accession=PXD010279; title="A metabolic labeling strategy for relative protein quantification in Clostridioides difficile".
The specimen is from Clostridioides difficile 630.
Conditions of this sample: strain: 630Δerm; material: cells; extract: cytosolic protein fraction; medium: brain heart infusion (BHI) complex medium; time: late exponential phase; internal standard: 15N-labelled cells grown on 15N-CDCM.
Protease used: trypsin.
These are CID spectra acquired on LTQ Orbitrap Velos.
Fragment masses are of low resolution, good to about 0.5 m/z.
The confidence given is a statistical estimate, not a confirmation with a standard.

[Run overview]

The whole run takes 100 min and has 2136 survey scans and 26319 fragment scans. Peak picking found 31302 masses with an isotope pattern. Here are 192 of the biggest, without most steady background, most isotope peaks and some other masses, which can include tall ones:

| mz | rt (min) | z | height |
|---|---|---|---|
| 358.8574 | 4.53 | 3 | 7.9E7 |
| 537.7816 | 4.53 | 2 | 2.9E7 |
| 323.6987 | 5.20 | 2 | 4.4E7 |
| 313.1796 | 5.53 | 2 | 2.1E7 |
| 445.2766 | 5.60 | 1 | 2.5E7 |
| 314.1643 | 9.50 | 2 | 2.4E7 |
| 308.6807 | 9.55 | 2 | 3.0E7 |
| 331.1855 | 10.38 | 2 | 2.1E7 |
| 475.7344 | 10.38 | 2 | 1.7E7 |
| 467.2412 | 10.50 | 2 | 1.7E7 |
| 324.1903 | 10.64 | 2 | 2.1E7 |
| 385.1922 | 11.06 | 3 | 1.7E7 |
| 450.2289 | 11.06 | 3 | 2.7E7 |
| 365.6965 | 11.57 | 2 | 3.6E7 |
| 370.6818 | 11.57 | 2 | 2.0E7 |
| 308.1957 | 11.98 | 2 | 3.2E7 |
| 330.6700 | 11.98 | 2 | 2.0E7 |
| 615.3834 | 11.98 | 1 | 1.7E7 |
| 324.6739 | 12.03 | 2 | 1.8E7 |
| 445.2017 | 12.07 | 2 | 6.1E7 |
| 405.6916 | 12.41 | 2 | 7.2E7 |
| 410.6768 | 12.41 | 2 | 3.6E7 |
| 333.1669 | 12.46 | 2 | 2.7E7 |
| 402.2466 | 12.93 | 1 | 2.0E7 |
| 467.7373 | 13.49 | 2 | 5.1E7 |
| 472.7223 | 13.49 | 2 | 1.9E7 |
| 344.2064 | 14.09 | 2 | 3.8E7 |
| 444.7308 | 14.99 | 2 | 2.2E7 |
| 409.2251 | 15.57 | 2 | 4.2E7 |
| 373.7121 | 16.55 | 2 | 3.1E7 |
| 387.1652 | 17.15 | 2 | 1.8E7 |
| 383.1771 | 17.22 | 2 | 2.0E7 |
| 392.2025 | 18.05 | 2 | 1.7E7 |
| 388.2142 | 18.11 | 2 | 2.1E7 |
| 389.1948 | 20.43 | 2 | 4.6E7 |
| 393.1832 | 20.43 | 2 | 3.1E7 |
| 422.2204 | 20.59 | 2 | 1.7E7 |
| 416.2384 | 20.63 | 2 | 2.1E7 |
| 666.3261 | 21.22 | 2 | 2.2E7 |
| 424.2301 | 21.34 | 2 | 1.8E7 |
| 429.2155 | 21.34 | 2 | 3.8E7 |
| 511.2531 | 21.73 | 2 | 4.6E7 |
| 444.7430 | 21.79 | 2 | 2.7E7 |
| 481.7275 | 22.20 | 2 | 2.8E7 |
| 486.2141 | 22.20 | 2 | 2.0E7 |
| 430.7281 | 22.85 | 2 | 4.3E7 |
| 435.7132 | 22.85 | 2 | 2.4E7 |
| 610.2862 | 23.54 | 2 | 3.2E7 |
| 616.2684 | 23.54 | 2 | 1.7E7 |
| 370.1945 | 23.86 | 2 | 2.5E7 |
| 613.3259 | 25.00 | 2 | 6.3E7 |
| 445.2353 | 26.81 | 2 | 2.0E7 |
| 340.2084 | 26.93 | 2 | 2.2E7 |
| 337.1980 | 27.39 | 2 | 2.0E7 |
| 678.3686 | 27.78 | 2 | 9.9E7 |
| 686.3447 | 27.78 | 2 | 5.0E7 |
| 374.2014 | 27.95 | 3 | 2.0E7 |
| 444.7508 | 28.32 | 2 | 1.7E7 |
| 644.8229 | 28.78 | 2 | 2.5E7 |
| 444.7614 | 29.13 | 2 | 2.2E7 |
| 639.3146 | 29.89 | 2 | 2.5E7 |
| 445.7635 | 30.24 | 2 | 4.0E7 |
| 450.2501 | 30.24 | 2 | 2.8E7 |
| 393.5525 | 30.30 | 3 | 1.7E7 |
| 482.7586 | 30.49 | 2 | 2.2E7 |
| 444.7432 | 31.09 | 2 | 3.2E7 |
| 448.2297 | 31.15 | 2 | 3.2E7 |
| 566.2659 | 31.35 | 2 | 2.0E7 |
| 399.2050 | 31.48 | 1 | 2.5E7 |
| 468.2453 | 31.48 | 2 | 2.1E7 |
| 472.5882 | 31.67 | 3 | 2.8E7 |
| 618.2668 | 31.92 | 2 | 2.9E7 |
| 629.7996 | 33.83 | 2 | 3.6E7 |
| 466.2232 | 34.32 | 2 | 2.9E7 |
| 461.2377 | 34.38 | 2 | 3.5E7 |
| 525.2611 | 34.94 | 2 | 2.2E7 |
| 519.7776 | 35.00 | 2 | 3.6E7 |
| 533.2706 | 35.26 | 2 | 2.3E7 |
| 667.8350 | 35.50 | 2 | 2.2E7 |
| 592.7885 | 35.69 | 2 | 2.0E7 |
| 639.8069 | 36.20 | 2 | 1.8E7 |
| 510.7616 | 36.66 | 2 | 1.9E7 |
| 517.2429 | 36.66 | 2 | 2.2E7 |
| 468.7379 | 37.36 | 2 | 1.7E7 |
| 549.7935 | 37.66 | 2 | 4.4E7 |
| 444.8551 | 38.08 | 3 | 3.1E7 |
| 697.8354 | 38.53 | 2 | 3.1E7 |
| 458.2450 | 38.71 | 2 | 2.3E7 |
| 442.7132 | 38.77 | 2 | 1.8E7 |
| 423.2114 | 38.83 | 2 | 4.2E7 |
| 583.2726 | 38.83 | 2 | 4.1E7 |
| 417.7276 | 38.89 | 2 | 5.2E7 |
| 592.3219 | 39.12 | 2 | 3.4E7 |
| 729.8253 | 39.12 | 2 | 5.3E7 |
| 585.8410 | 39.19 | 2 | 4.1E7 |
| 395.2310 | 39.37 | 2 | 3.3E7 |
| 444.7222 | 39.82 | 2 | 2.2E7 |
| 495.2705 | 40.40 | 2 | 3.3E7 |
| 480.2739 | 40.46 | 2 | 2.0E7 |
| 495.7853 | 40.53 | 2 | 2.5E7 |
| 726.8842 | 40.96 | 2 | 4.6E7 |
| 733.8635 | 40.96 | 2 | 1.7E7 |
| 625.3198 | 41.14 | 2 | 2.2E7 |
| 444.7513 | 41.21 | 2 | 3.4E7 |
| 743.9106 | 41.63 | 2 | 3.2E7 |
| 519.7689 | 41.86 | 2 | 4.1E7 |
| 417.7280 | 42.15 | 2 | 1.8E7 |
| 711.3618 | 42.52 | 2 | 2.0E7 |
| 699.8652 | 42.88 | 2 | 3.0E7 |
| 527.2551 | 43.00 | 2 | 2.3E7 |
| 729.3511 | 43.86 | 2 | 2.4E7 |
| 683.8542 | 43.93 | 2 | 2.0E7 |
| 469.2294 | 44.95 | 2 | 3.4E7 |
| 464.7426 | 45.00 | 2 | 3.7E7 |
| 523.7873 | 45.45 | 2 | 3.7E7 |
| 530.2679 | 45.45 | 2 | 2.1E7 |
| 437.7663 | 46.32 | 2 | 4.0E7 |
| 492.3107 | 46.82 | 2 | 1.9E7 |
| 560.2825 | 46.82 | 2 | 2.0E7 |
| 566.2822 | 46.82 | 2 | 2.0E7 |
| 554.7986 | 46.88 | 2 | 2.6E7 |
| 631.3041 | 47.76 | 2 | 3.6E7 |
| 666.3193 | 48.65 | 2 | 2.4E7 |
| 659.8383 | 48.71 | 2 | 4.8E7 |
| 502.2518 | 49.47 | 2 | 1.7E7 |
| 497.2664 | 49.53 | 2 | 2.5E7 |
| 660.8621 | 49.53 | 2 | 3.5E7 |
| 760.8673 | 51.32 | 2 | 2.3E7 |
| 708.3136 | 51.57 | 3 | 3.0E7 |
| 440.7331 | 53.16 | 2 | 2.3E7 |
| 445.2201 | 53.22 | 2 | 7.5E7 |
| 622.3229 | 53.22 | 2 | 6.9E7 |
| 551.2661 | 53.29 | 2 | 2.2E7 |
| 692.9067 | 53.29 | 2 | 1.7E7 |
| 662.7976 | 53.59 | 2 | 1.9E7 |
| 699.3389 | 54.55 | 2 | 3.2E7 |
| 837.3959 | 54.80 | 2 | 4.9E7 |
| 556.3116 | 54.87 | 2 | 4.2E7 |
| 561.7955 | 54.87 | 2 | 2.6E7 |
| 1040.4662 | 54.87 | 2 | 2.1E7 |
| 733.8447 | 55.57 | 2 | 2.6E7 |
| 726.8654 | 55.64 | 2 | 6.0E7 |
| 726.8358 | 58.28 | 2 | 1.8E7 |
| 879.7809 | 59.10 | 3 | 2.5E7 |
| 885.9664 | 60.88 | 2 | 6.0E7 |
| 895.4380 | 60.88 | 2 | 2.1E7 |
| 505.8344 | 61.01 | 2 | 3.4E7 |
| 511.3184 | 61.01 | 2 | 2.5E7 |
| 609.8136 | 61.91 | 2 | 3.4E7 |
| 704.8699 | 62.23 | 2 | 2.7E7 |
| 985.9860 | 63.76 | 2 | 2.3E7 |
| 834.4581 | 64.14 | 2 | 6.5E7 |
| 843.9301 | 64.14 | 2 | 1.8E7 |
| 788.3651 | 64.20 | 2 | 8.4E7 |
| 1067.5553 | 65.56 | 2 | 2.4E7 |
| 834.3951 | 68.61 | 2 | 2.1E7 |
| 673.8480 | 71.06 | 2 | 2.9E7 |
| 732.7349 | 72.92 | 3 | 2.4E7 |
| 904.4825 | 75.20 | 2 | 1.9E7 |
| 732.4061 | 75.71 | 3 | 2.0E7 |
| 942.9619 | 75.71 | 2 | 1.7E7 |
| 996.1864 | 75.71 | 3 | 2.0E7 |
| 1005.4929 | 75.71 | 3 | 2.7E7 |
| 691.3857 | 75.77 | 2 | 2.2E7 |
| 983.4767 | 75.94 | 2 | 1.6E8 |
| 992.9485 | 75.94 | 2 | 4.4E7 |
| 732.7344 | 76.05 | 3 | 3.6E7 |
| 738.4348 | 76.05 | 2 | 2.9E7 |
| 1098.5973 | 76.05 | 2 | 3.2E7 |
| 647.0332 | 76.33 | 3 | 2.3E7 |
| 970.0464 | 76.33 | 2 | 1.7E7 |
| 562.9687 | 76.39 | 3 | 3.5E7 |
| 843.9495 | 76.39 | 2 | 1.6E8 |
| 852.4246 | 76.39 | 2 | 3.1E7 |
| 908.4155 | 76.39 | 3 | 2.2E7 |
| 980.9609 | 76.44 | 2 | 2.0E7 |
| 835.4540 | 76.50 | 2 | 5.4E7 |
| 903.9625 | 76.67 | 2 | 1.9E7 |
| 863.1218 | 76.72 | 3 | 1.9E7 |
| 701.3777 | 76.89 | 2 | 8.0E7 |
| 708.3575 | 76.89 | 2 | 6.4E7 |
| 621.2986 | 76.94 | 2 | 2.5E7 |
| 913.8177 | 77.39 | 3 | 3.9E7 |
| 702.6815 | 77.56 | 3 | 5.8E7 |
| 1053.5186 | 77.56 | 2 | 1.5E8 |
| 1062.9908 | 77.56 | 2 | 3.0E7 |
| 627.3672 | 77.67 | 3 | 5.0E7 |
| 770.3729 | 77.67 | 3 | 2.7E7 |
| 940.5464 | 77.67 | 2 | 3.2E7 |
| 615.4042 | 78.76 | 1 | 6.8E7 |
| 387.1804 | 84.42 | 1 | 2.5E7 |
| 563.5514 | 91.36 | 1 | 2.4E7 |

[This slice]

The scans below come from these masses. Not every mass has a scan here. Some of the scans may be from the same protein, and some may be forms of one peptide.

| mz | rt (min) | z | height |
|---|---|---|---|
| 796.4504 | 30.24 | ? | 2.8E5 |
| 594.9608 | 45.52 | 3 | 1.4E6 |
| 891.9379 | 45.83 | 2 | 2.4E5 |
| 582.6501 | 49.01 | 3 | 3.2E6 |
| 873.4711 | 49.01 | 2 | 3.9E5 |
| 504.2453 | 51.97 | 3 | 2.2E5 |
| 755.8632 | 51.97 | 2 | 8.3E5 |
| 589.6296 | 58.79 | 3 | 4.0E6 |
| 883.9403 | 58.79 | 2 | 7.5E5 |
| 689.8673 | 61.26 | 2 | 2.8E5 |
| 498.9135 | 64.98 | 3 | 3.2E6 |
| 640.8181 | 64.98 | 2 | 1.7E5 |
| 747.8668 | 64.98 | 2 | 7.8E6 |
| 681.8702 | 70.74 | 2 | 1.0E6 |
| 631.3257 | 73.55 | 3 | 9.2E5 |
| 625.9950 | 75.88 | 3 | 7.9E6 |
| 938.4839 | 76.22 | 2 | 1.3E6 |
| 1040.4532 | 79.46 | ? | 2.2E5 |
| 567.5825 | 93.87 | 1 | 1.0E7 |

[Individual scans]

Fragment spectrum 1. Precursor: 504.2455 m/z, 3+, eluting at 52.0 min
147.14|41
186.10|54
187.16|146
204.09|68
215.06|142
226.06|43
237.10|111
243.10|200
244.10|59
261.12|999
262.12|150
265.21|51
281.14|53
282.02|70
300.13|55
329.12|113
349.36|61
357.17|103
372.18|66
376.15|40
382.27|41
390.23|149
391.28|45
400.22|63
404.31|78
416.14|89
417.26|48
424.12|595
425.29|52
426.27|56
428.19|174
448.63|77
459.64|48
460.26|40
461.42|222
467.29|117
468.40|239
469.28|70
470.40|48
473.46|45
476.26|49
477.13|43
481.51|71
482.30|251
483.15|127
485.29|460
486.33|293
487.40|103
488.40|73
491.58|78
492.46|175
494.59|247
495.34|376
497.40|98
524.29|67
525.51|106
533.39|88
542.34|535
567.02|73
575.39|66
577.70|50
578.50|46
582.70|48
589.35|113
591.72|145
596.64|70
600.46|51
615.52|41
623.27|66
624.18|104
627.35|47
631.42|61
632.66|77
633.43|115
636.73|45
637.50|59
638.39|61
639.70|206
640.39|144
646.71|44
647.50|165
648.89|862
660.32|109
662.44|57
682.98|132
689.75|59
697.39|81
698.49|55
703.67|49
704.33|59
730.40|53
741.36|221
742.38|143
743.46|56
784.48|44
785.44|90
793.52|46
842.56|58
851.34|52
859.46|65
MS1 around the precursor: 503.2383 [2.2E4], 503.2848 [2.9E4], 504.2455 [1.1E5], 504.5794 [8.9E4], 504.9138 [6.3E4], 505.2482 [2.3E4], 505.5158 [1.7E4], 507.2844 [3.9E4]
Likeliest peptide: DVNVFEM(+15.99)AQSQVK
Estimated confidence: confident, 99%
From: NAD-specific glutamate dehydrogenase (gluD, P27346)
Peak assignments:
m/z 147.14: y1
m/z 187.16: a2
m/z 215.06: b2
m/z 329.12: b3
m/z 357.17: y3-NH3
m/z 428.19: b4
m/z 461.42: y4
m/z 542.34: y9²⁺
m/z 575.39: b5
m/z 589.35: y5
m/z 591.72: y10²⁺
m/z 633.43: b11²⁺
m/z 648.89: y11²⁺
m/z 660.32: y6
m/z 682.98: b12²⁺
m/z 704.33: b6
m/z 851.34: b7

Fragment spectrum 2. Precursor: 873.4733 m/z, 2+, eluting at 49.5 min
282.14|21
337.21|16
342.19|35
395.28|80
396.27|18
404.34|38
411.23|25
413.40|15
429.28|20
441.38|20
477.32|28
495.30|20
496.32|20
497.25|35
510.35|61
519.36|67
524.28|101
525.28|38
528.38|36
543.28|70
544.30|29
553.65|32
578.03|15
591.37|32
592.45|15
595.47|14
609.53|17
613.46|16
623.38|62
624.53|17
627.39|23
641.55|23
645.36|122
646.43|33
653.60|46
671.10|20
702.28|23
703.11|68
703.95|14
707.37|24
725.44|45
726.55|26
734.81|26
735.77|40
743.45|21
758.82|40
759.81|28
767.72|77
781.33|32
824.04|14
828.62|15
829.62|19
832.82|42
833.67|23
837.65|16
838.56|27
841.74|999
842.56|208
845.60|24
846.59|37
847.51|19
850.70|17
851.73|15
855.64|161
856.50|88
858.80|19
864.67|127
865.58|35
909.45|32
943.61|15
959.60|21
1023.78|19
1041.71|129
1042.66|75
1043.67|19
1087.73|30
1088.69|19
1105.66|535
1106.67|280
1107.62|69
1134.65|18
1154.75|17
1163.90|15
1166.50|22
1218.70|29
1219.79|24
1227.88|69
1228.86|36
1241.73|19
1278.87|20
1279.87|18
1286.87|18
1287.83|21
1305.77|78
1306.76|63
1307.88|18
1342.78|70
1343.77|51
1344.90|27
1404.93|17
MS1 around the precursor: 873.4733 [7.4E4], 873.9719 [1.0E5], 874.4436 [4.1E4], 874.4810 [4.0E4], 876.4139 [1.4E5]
Likeliest peptide: VIEVSIPVKM(+15.99)DDGSIK
Estimated confidence: confident, 99%
From: NAD-specific glutamate dehydrogenase (gluD, P27346)
Peak assignments:
m/z 342.19: b3
m/z 404.34: y4
m/z 441.38: b4
m/z 510.35: b5-H2O
m/z 519.36: y5
m/z 528.38: b5
m/z 623.38: b6-H2O
m/z 624.53: b6-H2O iso1
m/z 641.55: b6
m/z 781.33: y7
m/z 864.67: prec-H2O²⁺
m/z 909.45: y8
m/z 1105.66: y10
m/z 1106.67: y10 iso1
m/z 1218.70: y11
m/z 1219.79: y11 iso1
m/z 1227.88: b11
m/z 1228.86: b11 iso1
m/z 1287.83: y12-H2O
m/z 1305.77: y12
m/z 1306.76: y12 iso1
m/z 1342.78: b12
m/z 1343.77: b12 iso1

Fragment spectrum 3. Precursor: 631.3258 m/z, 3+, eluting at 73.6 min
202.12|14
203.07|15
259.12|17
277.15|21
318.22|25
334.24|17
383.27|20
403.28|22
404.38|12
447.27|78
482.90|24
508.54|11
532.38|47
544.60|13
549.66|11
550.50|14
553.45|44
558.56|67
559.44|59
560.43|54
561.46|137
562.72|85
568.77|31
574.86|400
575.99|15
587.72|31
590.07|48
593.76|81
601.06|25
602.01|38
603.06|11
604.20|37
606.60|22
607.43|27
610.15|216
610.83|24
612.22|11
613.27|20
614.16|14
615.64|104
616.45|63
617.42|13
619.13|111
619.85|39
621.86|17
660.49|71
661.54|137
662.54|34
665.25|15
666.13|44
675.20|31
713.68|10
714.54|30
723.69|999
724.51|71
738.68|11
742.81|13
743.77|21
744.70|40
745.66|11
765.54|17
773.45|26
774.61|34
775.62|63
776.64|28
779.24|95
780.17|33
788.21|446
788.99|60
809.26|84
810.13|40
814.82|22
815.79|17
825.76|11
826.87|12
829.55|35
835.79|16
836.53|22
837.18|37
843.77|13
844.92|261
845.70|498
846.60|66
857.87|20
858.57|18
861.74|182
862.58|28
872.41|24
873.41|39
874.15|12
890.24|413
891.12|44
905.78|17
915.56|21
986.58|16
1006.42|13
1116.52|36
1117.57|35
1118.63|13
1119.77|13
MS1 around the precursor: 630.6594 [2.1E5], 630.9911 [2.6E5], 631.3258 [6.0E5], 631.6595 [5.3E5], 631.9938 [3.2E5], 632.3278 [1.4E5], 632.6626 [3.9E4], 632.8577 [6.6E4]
Likeliest peptide: LGM(+15.99)EPAVYELLKEPMR
Estimated confidence: confident, 99%
From: NAD-specific glutamate dehydrogenase (gluD, P27346)
Peak assignments:
m/z 318.22: b3
m/z 403.28: y3
m/z 447.27: b4
m/z 532.38: y4
m/z 574.86: y14³⁺
m/z 590.07: y9²⁺
m/z 593.76: y15³⁺
m/z 615.64: b6
m/z 660.49: y5
m/z 675.20: y11²⁺
m/z 723.69: y12²⁺
m/z 773.45: y6
m/z 779.24: y13-H2O²⁺
m/z 788.21: y13²⁺
m/z 861.74: y14²⁺
m/z 890.24: y15²⁺

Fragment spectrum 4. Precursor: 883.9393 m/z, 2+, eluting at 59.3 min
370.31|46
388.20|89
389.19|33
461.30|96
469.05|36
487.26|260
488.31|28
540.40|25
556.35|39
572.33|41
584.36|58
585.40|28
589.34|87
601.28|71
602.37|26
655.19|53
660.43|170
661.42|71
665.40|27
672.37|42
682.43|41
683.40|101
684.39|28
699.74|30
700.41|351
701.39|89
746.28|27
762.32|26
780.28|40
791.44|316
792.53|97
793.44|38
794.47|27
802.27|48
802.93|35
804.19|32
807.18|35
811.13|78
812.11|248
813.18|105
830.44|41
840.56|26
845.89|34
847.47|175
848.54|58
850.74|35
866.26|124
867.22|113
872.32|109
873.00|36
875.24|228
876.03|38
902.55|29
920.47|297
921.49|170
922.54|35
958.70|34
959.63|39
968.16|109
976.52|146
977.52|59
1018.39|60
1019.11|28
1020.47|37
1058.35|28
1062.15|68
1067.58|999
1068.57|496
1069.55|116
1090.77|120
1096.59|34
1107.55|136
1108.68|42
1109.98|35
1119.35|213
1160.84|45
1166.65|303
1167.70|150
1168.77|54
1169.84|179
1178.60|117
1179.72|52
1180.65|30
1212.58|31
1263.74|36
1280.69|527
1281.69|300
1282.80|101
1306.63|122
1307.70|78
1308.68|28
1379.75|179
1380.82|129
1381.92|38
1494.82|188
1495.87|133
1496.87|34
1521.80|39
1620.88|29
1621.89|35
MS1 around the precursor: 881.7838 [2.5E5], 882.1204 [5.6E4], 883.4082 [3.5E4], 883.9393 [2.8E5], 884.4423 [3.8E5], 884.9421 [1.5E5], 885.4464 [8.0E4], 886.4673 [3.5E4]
Compared with scan 1, the neutral mass is about 256.15 Da heavier. Recurring here: that scan's y4, y5 and y6. Moved by the same mass: scan 1's b7 to 1107.55 (b10 here).
Likeliest peptide: SGKDVNVFEMAQSQVK
Estimated confidence: confident, 99%
From: NAD-specific glutamate dehydrogenase (gluD, P27346)
Peak assignments:
m/z 370.31: b4-H2O
m/z 388.20: b4
m/z 389.19: b4 iso1
m/z 461.30: y4
m/z 487.26: b5
m/z 488.31: b5 iso1
m/z 572.33: y5-NH3
m/z 584.36: b6-NH3
m/z 585.40: b6-NH3 iso1
m/z 589.34: y5
m/z 601.28: b6
m/z 602.37: b6 iso1
m/z 660.43: y6
m/z 661.42: y6 iso1
m/z 672.37: a7
m/z 682.43: b7-H2O
m/z 683.40: b7-NH3
m/z 684.39: b7-NH3 iso1
m/z 700.41: b7
m/z 701.39: b7 iso1
m/z 791.44: y7
m/z 792.53: y7 iso1
m/z 812.11: y14²⁺
m/z 830.44: b8-NH3
m/z 840.56: y15²⁺
m/z 847.47: b8
m/z 848.54: b8 iso1
m/z 875.24: prec-H2O²⁺
m/z 902.55: y8-H2O
m/z 920.47: y8
m/z 921.49: y8 iso1
m/z 976.52: b9
m/z 977.52: b9 iso1
m/z 1067.58: y9
m/z 1068.57: y9 iso1
m/z 1107.55: b10
m/z 1108.68: b10 iso1
m/z 1166.65: y10
m/z 1167.70: y10 iso1
m/z 1178.60: b11
m/z 1179.72: b11 iso1
m/z 1263.74: y11-NH3
m/z 1280.69: y11
m/z 1281.69: y11 iso1
m/z 1306.63: b12
m/z 1307.70: b12 iso1
m/z 1379.75: y12
m/z 1380.82: y12 iso1
m/z 1494.82: y13
m/z 1495.87: y13 iso1
m/z 1521.80: b14
m/z 1620.88: b15
m/z 1621.89: b15 iso1

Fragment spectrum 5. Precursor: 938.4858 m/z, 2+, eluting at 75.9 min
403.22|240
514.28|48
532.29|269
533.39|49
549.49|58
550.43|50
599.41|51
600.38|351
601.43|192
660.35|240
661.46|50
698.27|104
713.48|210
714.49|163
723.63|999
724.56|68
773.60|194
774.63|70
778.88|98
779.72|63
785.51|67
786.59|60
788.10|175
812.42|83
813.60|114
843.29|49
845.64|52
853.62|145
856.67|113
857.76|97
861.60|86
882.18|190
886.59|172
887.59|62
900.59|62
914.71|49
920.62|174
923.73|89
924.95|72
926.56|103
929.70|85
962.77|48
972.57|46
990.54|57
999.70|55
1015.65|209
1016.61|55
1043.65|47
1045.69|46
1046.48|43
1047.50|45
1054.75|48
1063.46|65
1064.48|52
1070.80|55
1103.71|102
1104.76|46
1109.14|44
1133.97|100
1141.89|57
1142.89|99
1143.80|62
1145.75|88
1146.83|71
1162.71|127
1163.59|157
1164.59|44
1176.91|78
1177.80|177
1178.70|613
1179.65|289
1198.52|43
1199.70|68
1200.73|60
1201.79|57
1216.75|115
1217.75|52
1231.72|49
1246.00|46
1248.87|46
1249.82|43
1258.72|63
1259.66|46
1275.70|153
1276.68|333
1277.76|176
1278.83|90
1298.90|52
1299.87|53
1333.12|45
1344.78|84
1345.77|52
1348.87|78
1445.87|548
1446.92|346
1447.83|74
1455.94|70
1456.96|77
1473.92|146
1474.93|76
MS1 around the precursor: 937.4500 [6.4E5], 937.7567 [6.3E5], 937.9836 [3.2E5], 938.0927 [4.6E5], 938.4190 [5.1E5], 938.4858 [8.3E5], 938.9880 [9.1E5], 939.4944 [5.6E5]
Relative to scan 3, this peptide measures about 16.00 Da lighter. The peaks in common include scan 3's y4, y5, y6, y12²⁺ and y13²⁺. Moved by the same mass, divided by the ion's charge: that scan's b6 to 599.41, y14²⁺ to 853.62, y15²⁺ to 882.18.
Likeliest peptide: LGMEPAVYELLKEPMR
Estimated confidence: confident, 99%
From: NAD-specific glutamate dehydrogenase (gluD, P27346)
Peak assignments:
m/z 403.22: y3 or a4
m/z 514.28: y4-H2O
m/z 532.29: y4
m/z 533.39: y4 iso1
m/z 599.41: b6
m/z 660.35: y5
m/z 661.46: y5 iso1
m/z 698.27: b7
m/z 723.63: y12²⁺
m/z 773.60: y6
m/z 774.63: y6 iso1
m/z 788.10: y13²⁺
m/z 853.62: y14²⁺
m/z 861.60: b8
m/z 882.18: y15²⁺
m/z 886.59: y7
m/z 887.59: y7 iso1
m/z 929.70: prec-H2O²⁺
m/z 972.57: b9-H2O
m/z 990.54: b9
m/z 1015.65: y8
m/z 1016.61: y8 iso1
m/z 1103.71: b10
m/z 1104.76: b10 iso1
m/z 1178.70: y9
m/z 1179.65: y9 iso1
m/z 1216.75: b11
m/z 1217.75: b11 iso1
m/z 1277.76: y10
m/z 1278.83: y10 iso1
m/z 1344.78: b12
m/z 1345.77: b12 iso1
m/z 1348.87: y11
m/z 1445.87: y12
m/z 1446.92: y12 iso1
m/z 1473.92: b13
m/z 1474.93: b13 iso1

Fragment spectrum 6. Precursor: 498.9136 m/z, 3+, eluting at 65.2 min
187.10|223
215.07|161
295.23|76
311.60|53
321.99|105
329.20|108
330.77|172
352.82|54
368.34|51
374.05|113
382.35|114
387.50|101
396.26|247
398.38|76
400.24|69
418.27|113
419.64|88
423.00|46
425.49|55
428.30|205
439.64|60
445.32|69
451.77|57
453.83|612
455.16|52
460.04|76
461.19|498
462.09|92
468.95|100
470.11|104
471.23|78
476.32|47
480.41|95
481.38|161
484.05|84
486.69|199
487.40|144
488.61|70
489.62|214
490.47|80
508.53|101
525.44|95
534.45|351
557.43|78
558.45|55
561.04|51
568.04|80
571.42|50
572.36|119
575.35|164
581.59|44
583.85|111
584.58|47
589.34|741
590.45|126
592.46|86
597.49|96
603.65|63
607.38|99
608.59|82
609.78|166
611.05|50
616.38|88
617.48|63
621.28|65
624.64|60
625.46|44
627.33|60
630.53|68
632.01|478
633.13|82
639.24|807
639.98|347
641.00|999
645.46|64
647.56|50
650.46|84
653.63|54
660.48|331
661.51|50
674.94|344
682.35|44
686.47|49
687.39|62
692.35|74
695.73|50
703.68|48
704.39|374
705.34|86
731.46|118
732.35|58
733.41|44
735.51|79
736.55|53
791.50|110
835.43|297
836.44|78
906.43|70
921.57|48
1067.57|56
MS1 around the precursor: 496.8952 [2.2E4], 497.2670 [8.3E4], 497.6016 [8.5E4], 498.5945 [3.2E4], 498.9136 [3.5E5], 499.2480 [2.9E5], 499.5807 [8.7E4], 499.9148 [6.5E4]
Relative to scan 1, the neutral mass is about 16.00 Da lighter. The peaks in common include that scan's b2, b3, b4, b5, b6, y5 and y6. Moved by the same mass, divided by the ion's charge: scan 1's b7 to 835.43, b12²⁺ to 674.94, y9²⁺ to 534.45, y10²⁺ to 583.85, y11²⁺ to 641.00.
Likeliest peptide: DVNVFEMAQSQVK
Estimated confidence: confident, 99%
From: NAD-specific glutamate dehydrogenase (gluD, P27346)
Peak assignments:
m/z 187.10: a2
m/z 215.07: b2
m/z 295.23: y5²⁺
m/z 329.20: b3
m/z 330.77: y6²⁺
m/z 352.82: b6²⁺
m/z 396.26: y7²⁺
m/z 418.27: b7²⁺
m/z 428.30: b4
m/z 453.83: b8²⁺
m/z 461.19: y4 or y8²⁺
m/z 525.44: y9-H2O²⁺
m/z 534.45: y9²⁺
m/z 557.43: b5-H2O
m/z 571.42: y5-H2O
m/z 572.36: y5-NH3
m/z 575.35: b5
m/z 583.85: y10²⁺
m/z 589.34: y5
m/z 590.45: y5 iso1
m/z 616.38: b11-H2O²⁺
m/z 632.01: y11-H2O²⁺
m/z 641.00: y11²⁺
m/z 660.48: y6
m/z 661.51: y6 iso1
m/z 674.94: b12²⁺
m/z 687.39: b6-NH3
m/z 704.39: b6
m/z 705.34: b6 iso1
m/z 791.50: y7
m/z 835.43: b7
m/z 836.44: b7 iso1
m/z 906.43: b8
m/z 1067.57: y9

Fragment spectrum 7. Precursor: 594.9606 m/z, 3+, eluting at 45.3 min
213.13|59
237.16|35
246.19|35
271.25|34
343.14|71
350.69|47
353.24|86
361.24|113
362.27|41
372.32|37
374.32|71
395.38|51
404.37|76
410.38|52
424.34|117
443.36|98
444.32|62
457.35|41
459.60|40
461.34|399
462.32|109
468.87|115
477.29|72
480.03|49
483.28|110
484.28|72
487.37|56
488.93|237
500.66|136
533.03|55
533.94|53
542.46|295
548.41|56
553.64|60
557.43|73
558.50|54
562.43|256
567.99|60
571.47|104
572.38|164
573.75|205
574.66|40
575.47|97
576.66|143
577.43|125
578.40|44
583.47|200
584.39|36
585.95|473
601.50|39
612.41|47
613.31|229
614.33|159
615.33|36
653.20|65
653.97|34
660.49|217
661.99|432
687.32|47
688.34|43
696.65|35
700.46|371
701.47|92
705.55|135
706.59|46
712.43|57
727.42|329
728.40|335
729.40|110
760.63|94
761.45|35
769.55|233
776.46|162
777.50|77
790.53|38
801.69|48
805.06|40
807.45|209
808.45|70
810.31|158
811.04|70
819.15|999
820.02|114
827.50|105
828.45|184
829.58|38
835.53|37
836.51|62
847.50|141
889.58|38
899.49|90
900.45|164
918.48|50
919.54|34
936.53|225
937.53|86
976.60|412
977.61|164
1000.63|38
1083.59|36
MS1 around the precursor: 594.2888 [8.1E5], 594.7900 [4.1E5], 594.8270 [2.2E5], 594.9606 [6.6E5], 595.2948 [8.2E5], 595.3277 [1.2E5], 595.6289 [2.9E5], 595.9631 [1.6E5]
Relative to scan 4, the neutral mass is about 16.00 Da heavier. Shared peaks include scan 4's b5, b6, b7, b8, b9, y4 and y6. Moved by the same mass: that scan's y7 to 807.45, y8 to 936.53, y9 to 1083.59.
Likeliest peptide: SGKDVNVFEM(+15.99)AQSQVK
Estimated confidence: confident, 99%
From: NAD-specific glutamate dehydrogenase (gluD, P27346)
Peak assignments:
m/z 246.19: y2
m/z 374.32: y3
m/z 424.34: b8²⁺
m/z 443.36: y4-H2O
m/z 461.34: y4
m/z 462.32: y4 iso1
m/z 468.87: y8²⁺
m/z 487.37: b5
m/z 488.93: b9²⁺
m/z 542.46: y9²⁺
m/z 562.43: b10²⁺
m/z 572.38: y5-NH3
m/z 601.50: b6
m/z 660.49: y6
m/z 661.99: b12²⁺
m/z 700.46: b7
m/z 701.47: b7 iso1
m/z 705.55: b13²⁺
m/z 760.63: b14-H2O²⁺
m/z 769.55: b14²⁺
m/z 807.45: y7
m/z 808.45: y7 iso1
m/z 819.15: b15²⁺
m/z 847.50: b8
m/z 936.53: y8
m/z 937.53: y8 iso1
m/z 976.60: b9
m/z 977.61: b9 iso1
m/z 1083.59: y9

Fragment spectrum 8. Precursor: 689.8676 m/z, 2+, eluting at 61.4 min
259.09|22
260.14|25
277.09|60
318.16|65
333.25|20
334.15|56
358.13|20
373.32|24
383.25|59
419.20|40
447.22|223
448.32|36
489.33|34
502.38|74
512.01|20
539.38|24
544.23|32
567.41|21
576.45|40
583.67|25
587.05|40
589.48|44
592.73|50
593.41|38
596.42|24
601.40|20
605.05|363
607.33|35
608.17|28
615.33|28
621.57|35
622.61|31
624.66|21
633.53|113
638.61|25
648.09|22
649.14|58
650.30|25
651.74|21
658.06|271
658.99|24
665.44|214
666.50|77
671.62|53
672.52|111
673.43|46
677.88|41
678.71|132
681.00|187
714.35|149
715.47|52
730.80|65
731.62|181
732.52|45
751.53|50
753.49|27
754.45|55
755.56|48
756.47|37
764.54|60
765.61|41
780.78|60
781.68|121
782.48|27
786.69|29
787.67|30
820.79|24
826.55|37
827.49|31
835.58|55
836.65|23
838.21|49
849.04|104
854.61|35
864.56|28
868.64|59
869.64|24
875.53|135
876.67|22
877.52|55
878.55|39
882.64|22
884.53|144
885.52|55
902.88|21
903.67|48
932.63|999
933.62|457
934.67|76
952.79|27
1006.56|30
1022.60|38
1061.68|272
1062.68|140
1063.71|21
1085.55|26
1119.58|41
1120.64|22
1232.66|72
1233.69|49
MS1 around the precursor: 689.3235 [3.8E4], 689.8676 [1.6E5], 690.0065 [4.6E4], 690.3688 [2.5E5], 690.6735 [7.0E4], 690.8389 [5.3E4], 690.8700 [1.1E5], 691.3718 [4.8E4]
Against scan 3, the neutral mass is about 513.23 Da lighter. Recurring here: that scan's b3, b4 and b6. Moved by the same mass, divided by the ion's charge: that scan's y6 to 260.14 (y2 here), y14²⁺ to 605.05 (y10²⁺ here), y15²⁺ to 633.53 (y11²⁺ here).
Likeliest peptide: LGM(+15.99)EPAVYELLK
Estimated confidence: confident, 99%
From: NAD-specific glutamate dehydrogenase (gluD, P27346)
Peak assignments:
m/z 260.14: y2
m/z 318.16: b3
m/z 373.32: y3
m/z 419.20: a4
m/z 447.22: b4
m/z 448.32: b4 iso1
m/z 502.38: y4
m/z 544.23: b5
m/z 605.05: y10²⁺
m/z 615.33: b6
m/z 633.53: y11²⁺
m/z 665.44: y5
m/z 666.50: y5 iso1
m/z 681.00: prec-H2O²⁺
m/z 714.35: b7
m/z 715.47: b7 iso1
m/z 764.54: y6
m/z 835.58: y7
m/z 836.65: y7 iso1
m/z 877.52: b8
m/z 878.55: b8 iso1
m/z 932.63: y8
m/z 933.62: y8 iso1
m/z 1006.56: b9
m/z 1061.68: y9
m/z 1062.68: y9 iso1
m/z 1119.58: b10
m/z 1120.64: b10 iso1
m/z 1232.66: b11
m/z 1233.69: b11 iso1

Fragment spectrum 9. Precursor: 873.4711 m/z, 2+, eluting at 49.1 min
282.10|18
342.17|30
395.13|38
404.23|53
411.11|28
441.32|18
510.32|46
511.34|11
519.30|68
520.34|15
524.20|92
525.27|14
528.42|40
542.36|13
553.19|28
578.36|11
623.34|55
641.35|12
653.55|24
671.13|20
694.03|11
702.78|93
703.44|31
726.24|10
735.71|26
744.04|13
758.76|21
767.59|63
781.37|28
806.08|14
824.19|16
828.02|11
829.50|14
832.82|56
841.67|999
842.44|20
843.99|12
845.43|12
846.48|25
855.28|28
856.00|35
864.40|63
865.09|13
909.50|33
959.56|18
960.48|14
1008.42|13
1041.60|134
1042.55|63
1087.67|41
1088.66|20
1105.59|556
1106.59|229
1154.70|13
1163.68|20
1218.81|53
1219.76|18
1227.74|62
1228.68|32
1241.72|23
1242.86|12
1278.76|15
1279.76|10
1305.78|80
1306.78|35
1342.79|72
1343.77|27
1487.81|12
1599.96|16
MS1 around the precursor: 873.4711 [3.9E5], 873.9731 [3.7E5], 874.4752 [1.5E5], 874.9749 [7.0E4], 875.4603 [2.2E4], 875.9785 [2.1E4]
Same precursor as scan 2 and at about the same time. Recurring here: scan 2's b12, y4, y5, y7, y8, y10, y11 and y12.
Likeliest peptide: VIEVSIPVKM(+15.99)DDGSIK
Estimated confidence: confident, 99%
From: NAD-specific glutamate dehydrogenase (gluD, P27346)
Peak assignments:
m/z 342.17: b3
m/z 404.23: y4
m/z 510.32: b5-H2O
m/z 511.34: b5-H2O iso1
m/z 519.30: y5
m/z 520.34: y5 iso1
m/z 528.42: b5
m/z 623.34: b6-H2O
m/z 653.55: y12²⁺
m/z 702.78: y13²⁺
m/z 767.59: y14²⁺
m/z 781.37: y7
m/z 909.50: y8
m/z 1087.67: y10-H2O
m/z 1105.59: y10
m/z 1106.59: y10 iso1
m/z 1218.81: y11
m/z 1219.76: y11 iso1
m/z 1227.74: b11
m/z 1228.68: b11 iso1
m/z 1305.78: y12
m/z 1306.78: y12 iso1
m/z 1342.79: b12
m/z 1343.77: b12 iso1

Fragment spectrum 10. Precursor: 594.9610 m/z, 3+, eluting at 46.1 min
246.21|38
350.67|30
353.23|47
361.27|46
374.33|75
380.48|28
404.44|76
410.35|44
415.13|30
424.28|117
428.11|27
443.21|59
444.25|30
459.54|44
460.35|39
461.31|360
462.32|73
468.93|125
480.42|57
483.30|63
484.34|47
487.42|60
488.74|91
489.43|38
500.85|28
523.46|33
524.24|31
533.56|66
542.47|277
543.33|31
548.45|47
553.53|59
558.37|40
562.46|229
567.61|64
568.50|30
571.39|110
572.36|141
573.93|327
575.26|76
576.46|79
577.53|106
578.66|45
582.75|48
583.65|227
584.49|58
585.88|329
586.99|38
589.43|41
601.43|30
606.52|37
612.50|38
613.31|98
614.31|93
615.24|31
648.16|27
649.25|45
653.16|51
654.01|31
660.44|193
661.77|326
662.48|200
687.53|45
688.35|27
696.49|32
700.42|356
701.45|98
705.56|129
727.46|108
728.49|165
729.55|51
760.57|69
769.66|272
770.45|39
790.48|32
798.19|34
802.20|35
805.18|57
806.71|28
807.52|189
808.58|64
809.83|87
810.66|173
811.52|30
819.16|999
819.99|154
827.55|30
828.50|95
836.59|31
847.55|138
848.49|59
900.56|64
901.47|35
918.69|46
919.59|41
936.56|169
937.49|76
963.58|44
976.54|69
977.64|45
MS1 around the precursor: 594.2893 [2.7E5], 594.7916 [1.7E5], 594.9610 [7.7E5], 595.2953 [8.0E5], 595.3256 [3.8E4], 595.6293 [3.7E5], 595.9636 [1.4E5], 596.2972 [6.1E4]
The same precursor as scan 7. Recurring here: that scan's y2, y3, y4, y6, y7, y8, y8²⁺ and y9²⁺.
Likeliest peptide: SGKDVNVFEM(+15.99)AQSQVK
Estimated confidence: confident, 99%
From: NAD-specific glutamate dehydrogenase (gluD, P27346)
Peak assignments:
m/z 246.21: y2
m/z 374.33: y3
m/z 424.28: b8²⁺
m/z 461.31: y4
m/z 462.32: y4 iso1
m/z 468.93: y8²⁺
m/z 487.42: b5
m/z 488.74: b9²⁺
m/z 542.47: y9²⁺
m/z 562.46: b10²⁺
m/z 571.39: y5-H2O
m/z 572.36: y5-NH3
m/z 589.43: y5
m/z 601.43: b6
m/z 660.44: y6
m/z 661.77: b12²⁺
m/z 700.42: b7
m/z 701.45: b7 iso1
m/z 705.56: b13²⁺
m/z 769.66: b14²⁺
m/z 807.52: y7
m/z 808.58: y7 iso1
m/z 819.16: b15²⁺
m/z 847.55: b8
m/z 936.56: y8
m/z 937.49: y8 iso1
m/z 976.54: b9
m/z 977.64: b9 iso1

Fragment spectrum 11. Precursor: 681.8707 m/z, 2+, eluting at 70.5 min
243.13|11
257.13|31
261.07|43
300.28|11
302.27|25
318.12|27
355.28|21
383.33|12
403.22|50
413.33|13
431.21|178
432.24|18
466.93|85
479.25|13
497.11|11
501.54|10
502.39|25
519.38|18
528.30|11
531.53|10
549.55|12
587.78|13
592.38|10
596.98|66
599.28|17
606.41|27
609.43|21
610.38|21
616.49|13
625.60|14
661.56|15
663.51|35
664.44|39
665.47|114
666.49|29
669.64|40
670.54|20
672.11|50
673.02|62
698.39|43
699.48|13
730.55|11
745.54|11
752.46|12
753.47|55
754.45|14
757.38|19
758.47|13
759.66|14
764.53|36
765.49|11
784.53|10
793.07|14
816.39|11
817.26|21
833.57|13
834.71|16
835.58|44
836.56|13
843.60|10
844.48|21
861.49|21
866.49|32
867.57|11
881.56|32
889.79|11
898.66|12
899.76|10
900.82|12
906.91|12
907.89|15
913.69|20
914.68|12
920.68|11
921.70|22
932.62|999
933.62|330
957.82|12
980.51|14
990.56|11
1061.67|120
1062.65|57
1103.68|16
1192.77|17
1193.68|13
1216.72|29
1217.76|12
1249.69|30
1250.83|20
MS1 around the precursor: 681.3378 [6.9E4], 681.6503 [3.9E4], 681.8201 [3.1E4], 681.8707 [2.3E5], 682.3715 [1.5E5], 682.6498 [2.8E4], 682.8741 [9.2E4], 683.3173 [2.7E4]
Against scan 8, this peptide measures about 15.99 Da lighter. Shared peaks include that scan's y4, y5, y6, y7, y8 and y9. Moved by the same mass: scan 8's b3 to 302.27, b4 to 431.21, b7 to 698.39, b8 to 861.49, b11 to 1216.72.
Likeliest peptide: LGMEPAVYELLK
Estimated confidence: confident, 99%
From: NAD-specific glutamate dehydrogenase (gluD, P27346)
Peak assignments:
m/z 302.27: b3
m/z 355.28: y3-H2O
m/z 403.22: a4
m/z 431.21: b4
m/z 432.24: b4 iso1
m/z 466.93: y8²⁺
m/z 502.39: y4
m/z 596.98: y10²⁺
m/z 665.47: y5
m/z 666.49: y5 iso1
m/z 673.02: prec-H2O²⁺
m/z 698.39: b7
m/z 699.48: b7 iso1
m/z 764.53: y6
m/z 765.49: y6 iso1
m/z 835.58: y7
m/z 836.56: y7 iso1
m/z 844.48: b8-NH3
m/z 861.49: b8
m/z 932.62: y8
m/z 933.62: y8 iso1
m/z 1061.67: y9
m/z 1062.65: y9 iso1
m/z 1216.72: b11
m/z 1217.76: b11 iso1
m/z 1249.69: y11
m/z 1250.83: y11 iso1

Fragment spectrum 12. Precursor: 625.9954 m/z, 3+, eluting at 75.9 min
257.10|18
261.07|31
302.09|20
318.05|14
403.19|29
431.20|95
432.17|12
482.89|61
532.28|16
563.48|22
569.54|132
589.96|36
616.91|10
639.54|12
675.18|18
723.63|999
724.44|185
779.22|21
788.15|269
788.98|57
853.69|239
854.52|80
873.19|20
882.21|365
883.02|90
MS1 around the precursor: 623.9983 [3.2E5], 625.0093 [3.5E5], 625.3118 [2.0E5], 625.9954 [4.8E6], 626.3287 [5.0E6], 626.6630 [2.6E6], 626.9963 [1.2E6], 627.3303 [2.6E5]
Same neutral mass as scan 5, in a different charge state and at about the same time. The peaks in common include that scan's y4, y12²⁺, y13²⁺, y14²⁺ and y15²⁺.
Likeliest peptide: LGMEPAVYELLKEPMR
Estimated confidence: confident, 99%
From: NAD-specific glutamate dehydrogenase (gluD, P27346)
Peak assignments:
m/z 302.09: b3
m/z 403.19: y3
m/z 431.20: b4 or b8²⁺
m/z 482.89: y12³⁺
m/z 532.28: y4
m/z 569.54: y14³⁺
m/z 589.96: y9²⁺
m/z 723.63: y12²⁺
m/z 788.15: y13²⁺
m/z 853.69: y14²⁺
m/z 882.21: y15²⁺

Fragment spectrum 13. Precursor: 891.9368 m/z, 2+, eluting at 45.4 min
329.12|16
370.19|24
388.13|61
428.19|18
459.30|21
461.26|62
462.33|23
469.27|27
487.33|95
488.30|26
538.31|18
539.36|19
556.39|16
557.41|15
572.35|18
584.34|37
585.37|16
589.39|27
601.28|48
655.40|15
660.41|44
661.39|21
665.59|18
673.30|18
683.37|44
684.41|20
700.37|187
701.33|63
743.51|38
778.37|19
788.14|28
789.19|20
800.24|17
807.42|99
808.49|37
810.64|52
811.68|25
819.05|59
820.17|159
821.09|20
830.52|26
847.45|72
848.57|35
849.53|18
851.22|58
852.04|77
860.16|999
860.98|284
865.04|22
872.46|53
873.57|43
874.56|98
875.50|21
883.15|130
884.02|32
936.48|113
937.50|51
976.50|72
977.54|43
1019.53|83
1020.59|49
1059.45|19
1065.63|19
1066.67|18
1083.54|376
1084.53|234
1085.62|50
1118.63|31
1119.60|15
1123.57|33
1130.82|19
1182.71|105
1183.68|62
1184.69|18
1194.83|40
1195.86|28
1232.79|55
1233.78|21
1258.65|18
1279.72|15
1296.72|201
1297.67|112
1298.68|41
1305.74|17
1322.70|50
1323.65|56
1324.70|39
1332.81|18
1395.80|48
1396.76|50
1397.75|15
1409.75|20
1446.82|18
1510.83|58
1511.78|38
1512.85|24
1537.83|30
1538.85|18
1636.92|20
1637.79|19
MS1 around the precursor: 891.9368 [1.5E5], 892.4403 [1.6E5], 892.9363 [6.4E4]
Same neutral mass as scan 7, at another charge and at about the same time. Shared peaks include that scan's b7, b8, b9, y4, y6, y7, y8 and y9.
Likeliest peptide: SGKDVNVFEM(+15.99)AQSQVK
Estimated confidence: confident, 99%
From: NAD-specific glutamate dehydrogenase (gluD, P27346)
Peak assignments:
m/z 370.19: b4-H2O
m/z 388.13: b4
m/z 459.30: a5
m/z 461.26: y4
m/z 462.33: y4 iso1
m/z 469.27: b5-H2O
m/z 487.33: b5
m/z 488.30: b5 iso1
m/z 584.34: b6-NH3
m/z 585.37: b6-NH3 iso1
m/z 589.39: y5
m/z 601.28: b6
m/z 660.41: y6
m/z 661.39: y6 iso1
m/z 683.37: b7-NH3
m/z 684.41: b7-NH3 iso1
m/z 700.37: b7
m/z 701.33: b7 iso1
m/z 807.42: y7
m/z 808.49: y7 iso1
m/z 820.17: y14²⁺
m/z 830.52: b8-NH3
m/z 847.45: b8
m/z 883.15: prec-H2O²⁺
m/z 936.48: y8
m/z 937.50: y8 iso1
m/z 976.50: b9
m/z 977.54: b9 iso1
m/z 1083.54: y9
m/z 1084.53: y9 iso1
m/z 1123.57: b10
m/z 1182.71: y10
m/z 1183.68: y10 iso1
m/z 1296.72: y11
m/z 1297.67: y11 iso1
m/z 1322.70: b12
m/z 1395.80: y12
m/z 1396.76: y12 iso1
m/z 1510.83: y13
m/z 1511.78: y13 iso1
m/z 1537.83: b14
m/z 1538.85: b14 iso1
m/z 1636.92: b15
m/z 1637.79: b15 iso1

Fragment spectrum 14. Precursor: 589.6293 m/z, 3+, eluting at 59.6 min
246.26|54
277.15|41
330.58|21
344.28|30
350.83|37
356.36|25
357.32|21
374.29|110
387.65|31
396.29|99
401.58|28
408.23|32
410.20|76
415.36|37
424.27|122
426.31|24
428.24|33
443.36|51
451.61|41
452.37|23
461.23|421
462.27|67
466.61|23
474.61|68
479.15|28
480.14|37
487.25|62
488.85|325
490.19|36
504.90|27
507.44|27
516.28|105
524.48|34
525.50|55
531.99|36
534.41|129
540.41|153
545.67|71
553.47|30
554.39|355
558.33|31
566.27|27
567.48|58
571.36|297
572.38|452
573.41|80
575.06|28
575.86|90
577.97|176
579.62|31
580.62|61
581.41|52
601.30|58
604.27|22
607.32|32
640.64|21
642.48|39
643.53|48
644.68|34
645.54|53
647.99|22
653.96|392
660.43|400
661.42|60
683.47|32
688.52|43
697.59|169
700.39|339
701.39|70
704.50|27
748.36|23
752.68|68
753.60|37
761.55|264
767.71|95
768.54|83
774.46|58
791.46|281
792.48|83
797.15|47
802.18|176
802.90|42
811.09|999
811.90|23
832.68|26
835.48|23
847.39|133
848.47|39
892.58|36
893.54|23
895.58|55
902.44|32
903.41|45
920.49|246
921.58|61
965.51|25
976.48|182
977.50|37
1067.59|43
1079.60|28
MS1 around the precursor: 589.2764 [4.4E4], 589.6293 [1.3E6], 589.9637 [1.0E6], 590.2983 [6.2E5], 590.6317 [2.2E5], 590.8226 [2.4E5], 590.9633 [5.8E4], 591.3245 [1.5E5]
Same neutral mass as scan 4, in a different charge state and at about the same time. Shared peaks include scan 4's b7, b8, b9, y4, y6, y7, y8 and y9.
Likeliest peptide: SGKDVNVFEMAQSQVK
Estimated confidence: confident, 99%
From: NAD-specific glutamate dehydrogenase (gluD, P27346)
Peak assignments:
m/z 246.26: y2
m/z 374.29: y3
m/z 396.29: y7²⁺
m/z 424.27: b8²⁺
m/z 461.23: y4
m/z 462.27: y4 iso1
m/z 487.25: b5
m/z 488.85: b9²⁺
m/z 534.41: y9²⁺
m/z 554.39: b10²⁺
m/z 571.36: y5-H2O
m/z 572.38: y5-NH3
m/z 573.41: y5-NH3 iso1
m/z 601.30: b6
m/z 653.96: b12²⁺
m/z 660.43: y6
m/z 661.42: y6 iso1
m/z 697.59: b13²⁺
m/z 700.39: b7
m/z 701.39: b7 iso1
m/z 761.55: b14²⁺
m/z 791.46: y7
m/z 792.48: y7 iso1
m/z 811.09: b15²⁺
m/z 847.39: b8
m/z 848.47: b8 iso1
m/z 920.49: y8
m/z 921.58: y8 iso1
m/z 976.48: b9
m/z 977.50: b9 iso1
m/z 1067.59: y9

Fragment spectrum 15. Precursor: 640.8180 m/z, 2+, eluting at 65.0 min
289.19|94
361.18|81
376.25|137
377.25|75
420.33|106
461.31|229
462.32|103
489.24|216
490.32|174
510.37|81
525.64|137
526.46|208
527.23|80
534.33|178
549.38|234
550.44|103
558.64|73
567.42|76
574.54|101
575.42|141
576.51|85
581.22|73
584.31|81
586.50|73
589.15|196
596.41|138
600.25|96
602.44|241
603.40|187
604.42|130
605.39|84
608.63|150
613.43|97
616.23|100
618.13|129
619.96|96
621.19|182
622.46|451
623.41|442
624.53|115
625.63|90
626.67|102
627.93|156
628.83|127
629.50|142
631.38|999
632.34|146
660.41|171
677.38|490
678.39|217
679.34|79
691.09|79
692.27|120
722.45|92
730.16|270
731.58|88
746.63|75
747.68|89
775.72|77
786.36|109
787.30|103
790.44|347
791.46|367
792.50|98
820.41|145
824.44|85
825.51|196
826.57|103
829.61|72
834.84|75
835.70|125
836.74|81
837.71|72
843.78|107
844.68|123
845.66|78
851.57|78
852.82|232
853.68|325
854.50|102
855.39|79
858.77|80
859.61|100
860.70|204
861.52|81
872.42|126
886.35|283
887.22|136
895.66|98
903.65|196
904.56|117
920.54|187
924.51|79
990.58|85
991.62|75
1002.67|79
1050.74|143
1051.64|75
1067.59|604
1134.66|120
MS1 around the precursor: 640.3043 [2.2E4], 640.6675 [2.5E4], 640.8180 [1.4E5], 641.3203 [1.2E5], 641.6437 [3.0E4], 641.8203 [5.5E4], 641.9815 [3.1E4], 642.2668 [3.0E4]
Relative to scan 6, this peptide measures about 214.10 Da lighter. The two peak together, so the shorter may have broken off the longer in the ion source. Shared peaks include that scan's y6, y7, y9 and y9²⁺. Moved by the same mass: that scan's b5 to 361.18 (b3 here), b6 to 490.32 (b4 here), b8 to 692.27 (b6 here).
Likeliest peptide: NVFEMAQSQVK
Estimated confidence: confident, 99%
From: NAD-specific glutamate dehydrogenase (gluD, P27346)
Peak assignments:
m/z 361.18: b3
m/z 461.31: y4
m/z 490.32: b4
m/z 534.33: y9²⁺
m/z 631.38: prec-H2O²⁺
m/z 660.41: y6
m/z 692.27: b6
m/z 791.46: y7
m/z 792.50: y7 iso1
m/z 820.41: b7
m/z 920.54: y8
m/z 1067.59: y9
m/z 1134.66: b10

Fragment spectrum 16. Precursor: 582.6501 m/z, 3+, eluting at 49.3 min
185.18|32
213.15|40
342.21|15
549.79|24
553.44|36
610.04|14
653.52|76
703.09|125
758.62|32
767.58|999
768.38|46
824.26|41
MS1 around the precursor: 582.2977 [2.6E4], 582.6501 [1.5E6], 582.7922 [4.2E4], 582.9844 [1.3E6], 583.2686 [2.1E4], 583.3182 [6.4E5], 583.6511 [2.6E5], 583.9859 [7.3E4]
The same neutral mass as scan 9, in a different charge state and at about the same time. Shared peaks include that scan's b3, y12²⁺, y13²⁺ and y14²⁺.
Likeliest peptide: VIEVSIPVKM(+15.99)DDGSIK
Estimated confidence: probable, 90%
From: NAD-specific glutamate dehydrogenase (gluD, P27346)
Peak assignments:
m/z 185.18: a2
m/z 213.15: b2
m/z 342.21: b3
m/z 549.79: y15³⁺
m/z 553.44: y10²⁺
m/z 653.52: y12²⁺
m/z 703.09: y13²⁺
m/z 758.62: y14-H2O²⁺
m/z 767.58: y14²⁺
m/z 824.26: y15²⁺

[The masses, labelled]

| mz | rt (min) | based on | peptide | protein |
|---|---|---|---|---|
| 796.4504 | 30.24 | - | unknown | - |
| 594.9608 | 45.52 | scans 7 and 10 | SGKDVNVFEM(+15.99)AQSQVK | gluD |
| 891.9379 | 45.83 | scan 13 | SGKDVNVFEM(+15.99)AQSQVK | gluD |
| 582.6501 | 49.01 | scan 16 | VIEVSIPVKM(+15.99)DDGSIK | gluD |
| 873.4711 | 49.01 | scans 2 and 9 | VIEVSIPVKM(+15.99)DDGSIK | gluD |
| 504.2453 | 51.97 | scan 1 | DVNVFEM(+15.99)AQSQVK | gluD |
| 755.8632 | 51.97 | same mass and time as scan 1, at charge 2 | DVNVFEM(+15.99)AQSQVK | gluD |
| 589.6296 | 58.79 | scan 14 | SGKDVNVFEMAQSQVK | gluD |
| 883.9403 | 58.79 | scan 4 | SGKDVNVFEMAQSQVK | gluD |
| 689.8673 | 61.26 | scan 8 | LGM(+15.99)EPAVYELLK | gluD |
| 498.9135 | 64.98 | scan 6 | DVNVFEMAQSQVK | gluD |
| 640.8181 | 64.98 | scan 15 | NVFEMAQSQVK | gluD |
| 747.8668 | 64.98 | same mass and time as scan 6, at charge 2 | DVNVFEMAQSQVK | gluD |
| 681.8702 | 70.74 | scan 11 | LGMEPAVYELLK | gluD |
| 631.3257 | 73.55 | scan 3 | LGM(+15.99)EPAVYELLKEPMR | gluD |
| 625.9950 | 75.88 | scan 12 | LGMEPAVYELLKEPMR | gluD |
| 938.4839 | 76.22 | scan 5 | LGMEPAVYELLKEPMR | gluD |
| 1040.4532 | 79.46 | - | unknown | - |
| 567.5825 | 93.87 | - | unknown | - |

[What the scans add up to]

- Scans 1, 2, 3, 4, 5, 6, 7, 8, 9, 10, 11, 12, 13, 14, 15 and 16: 6 peptides of NAD-specific glutamate dehydrogenase (gluD, P27346). These scans cover residues 2-17 and 23-54 of its 421 residues.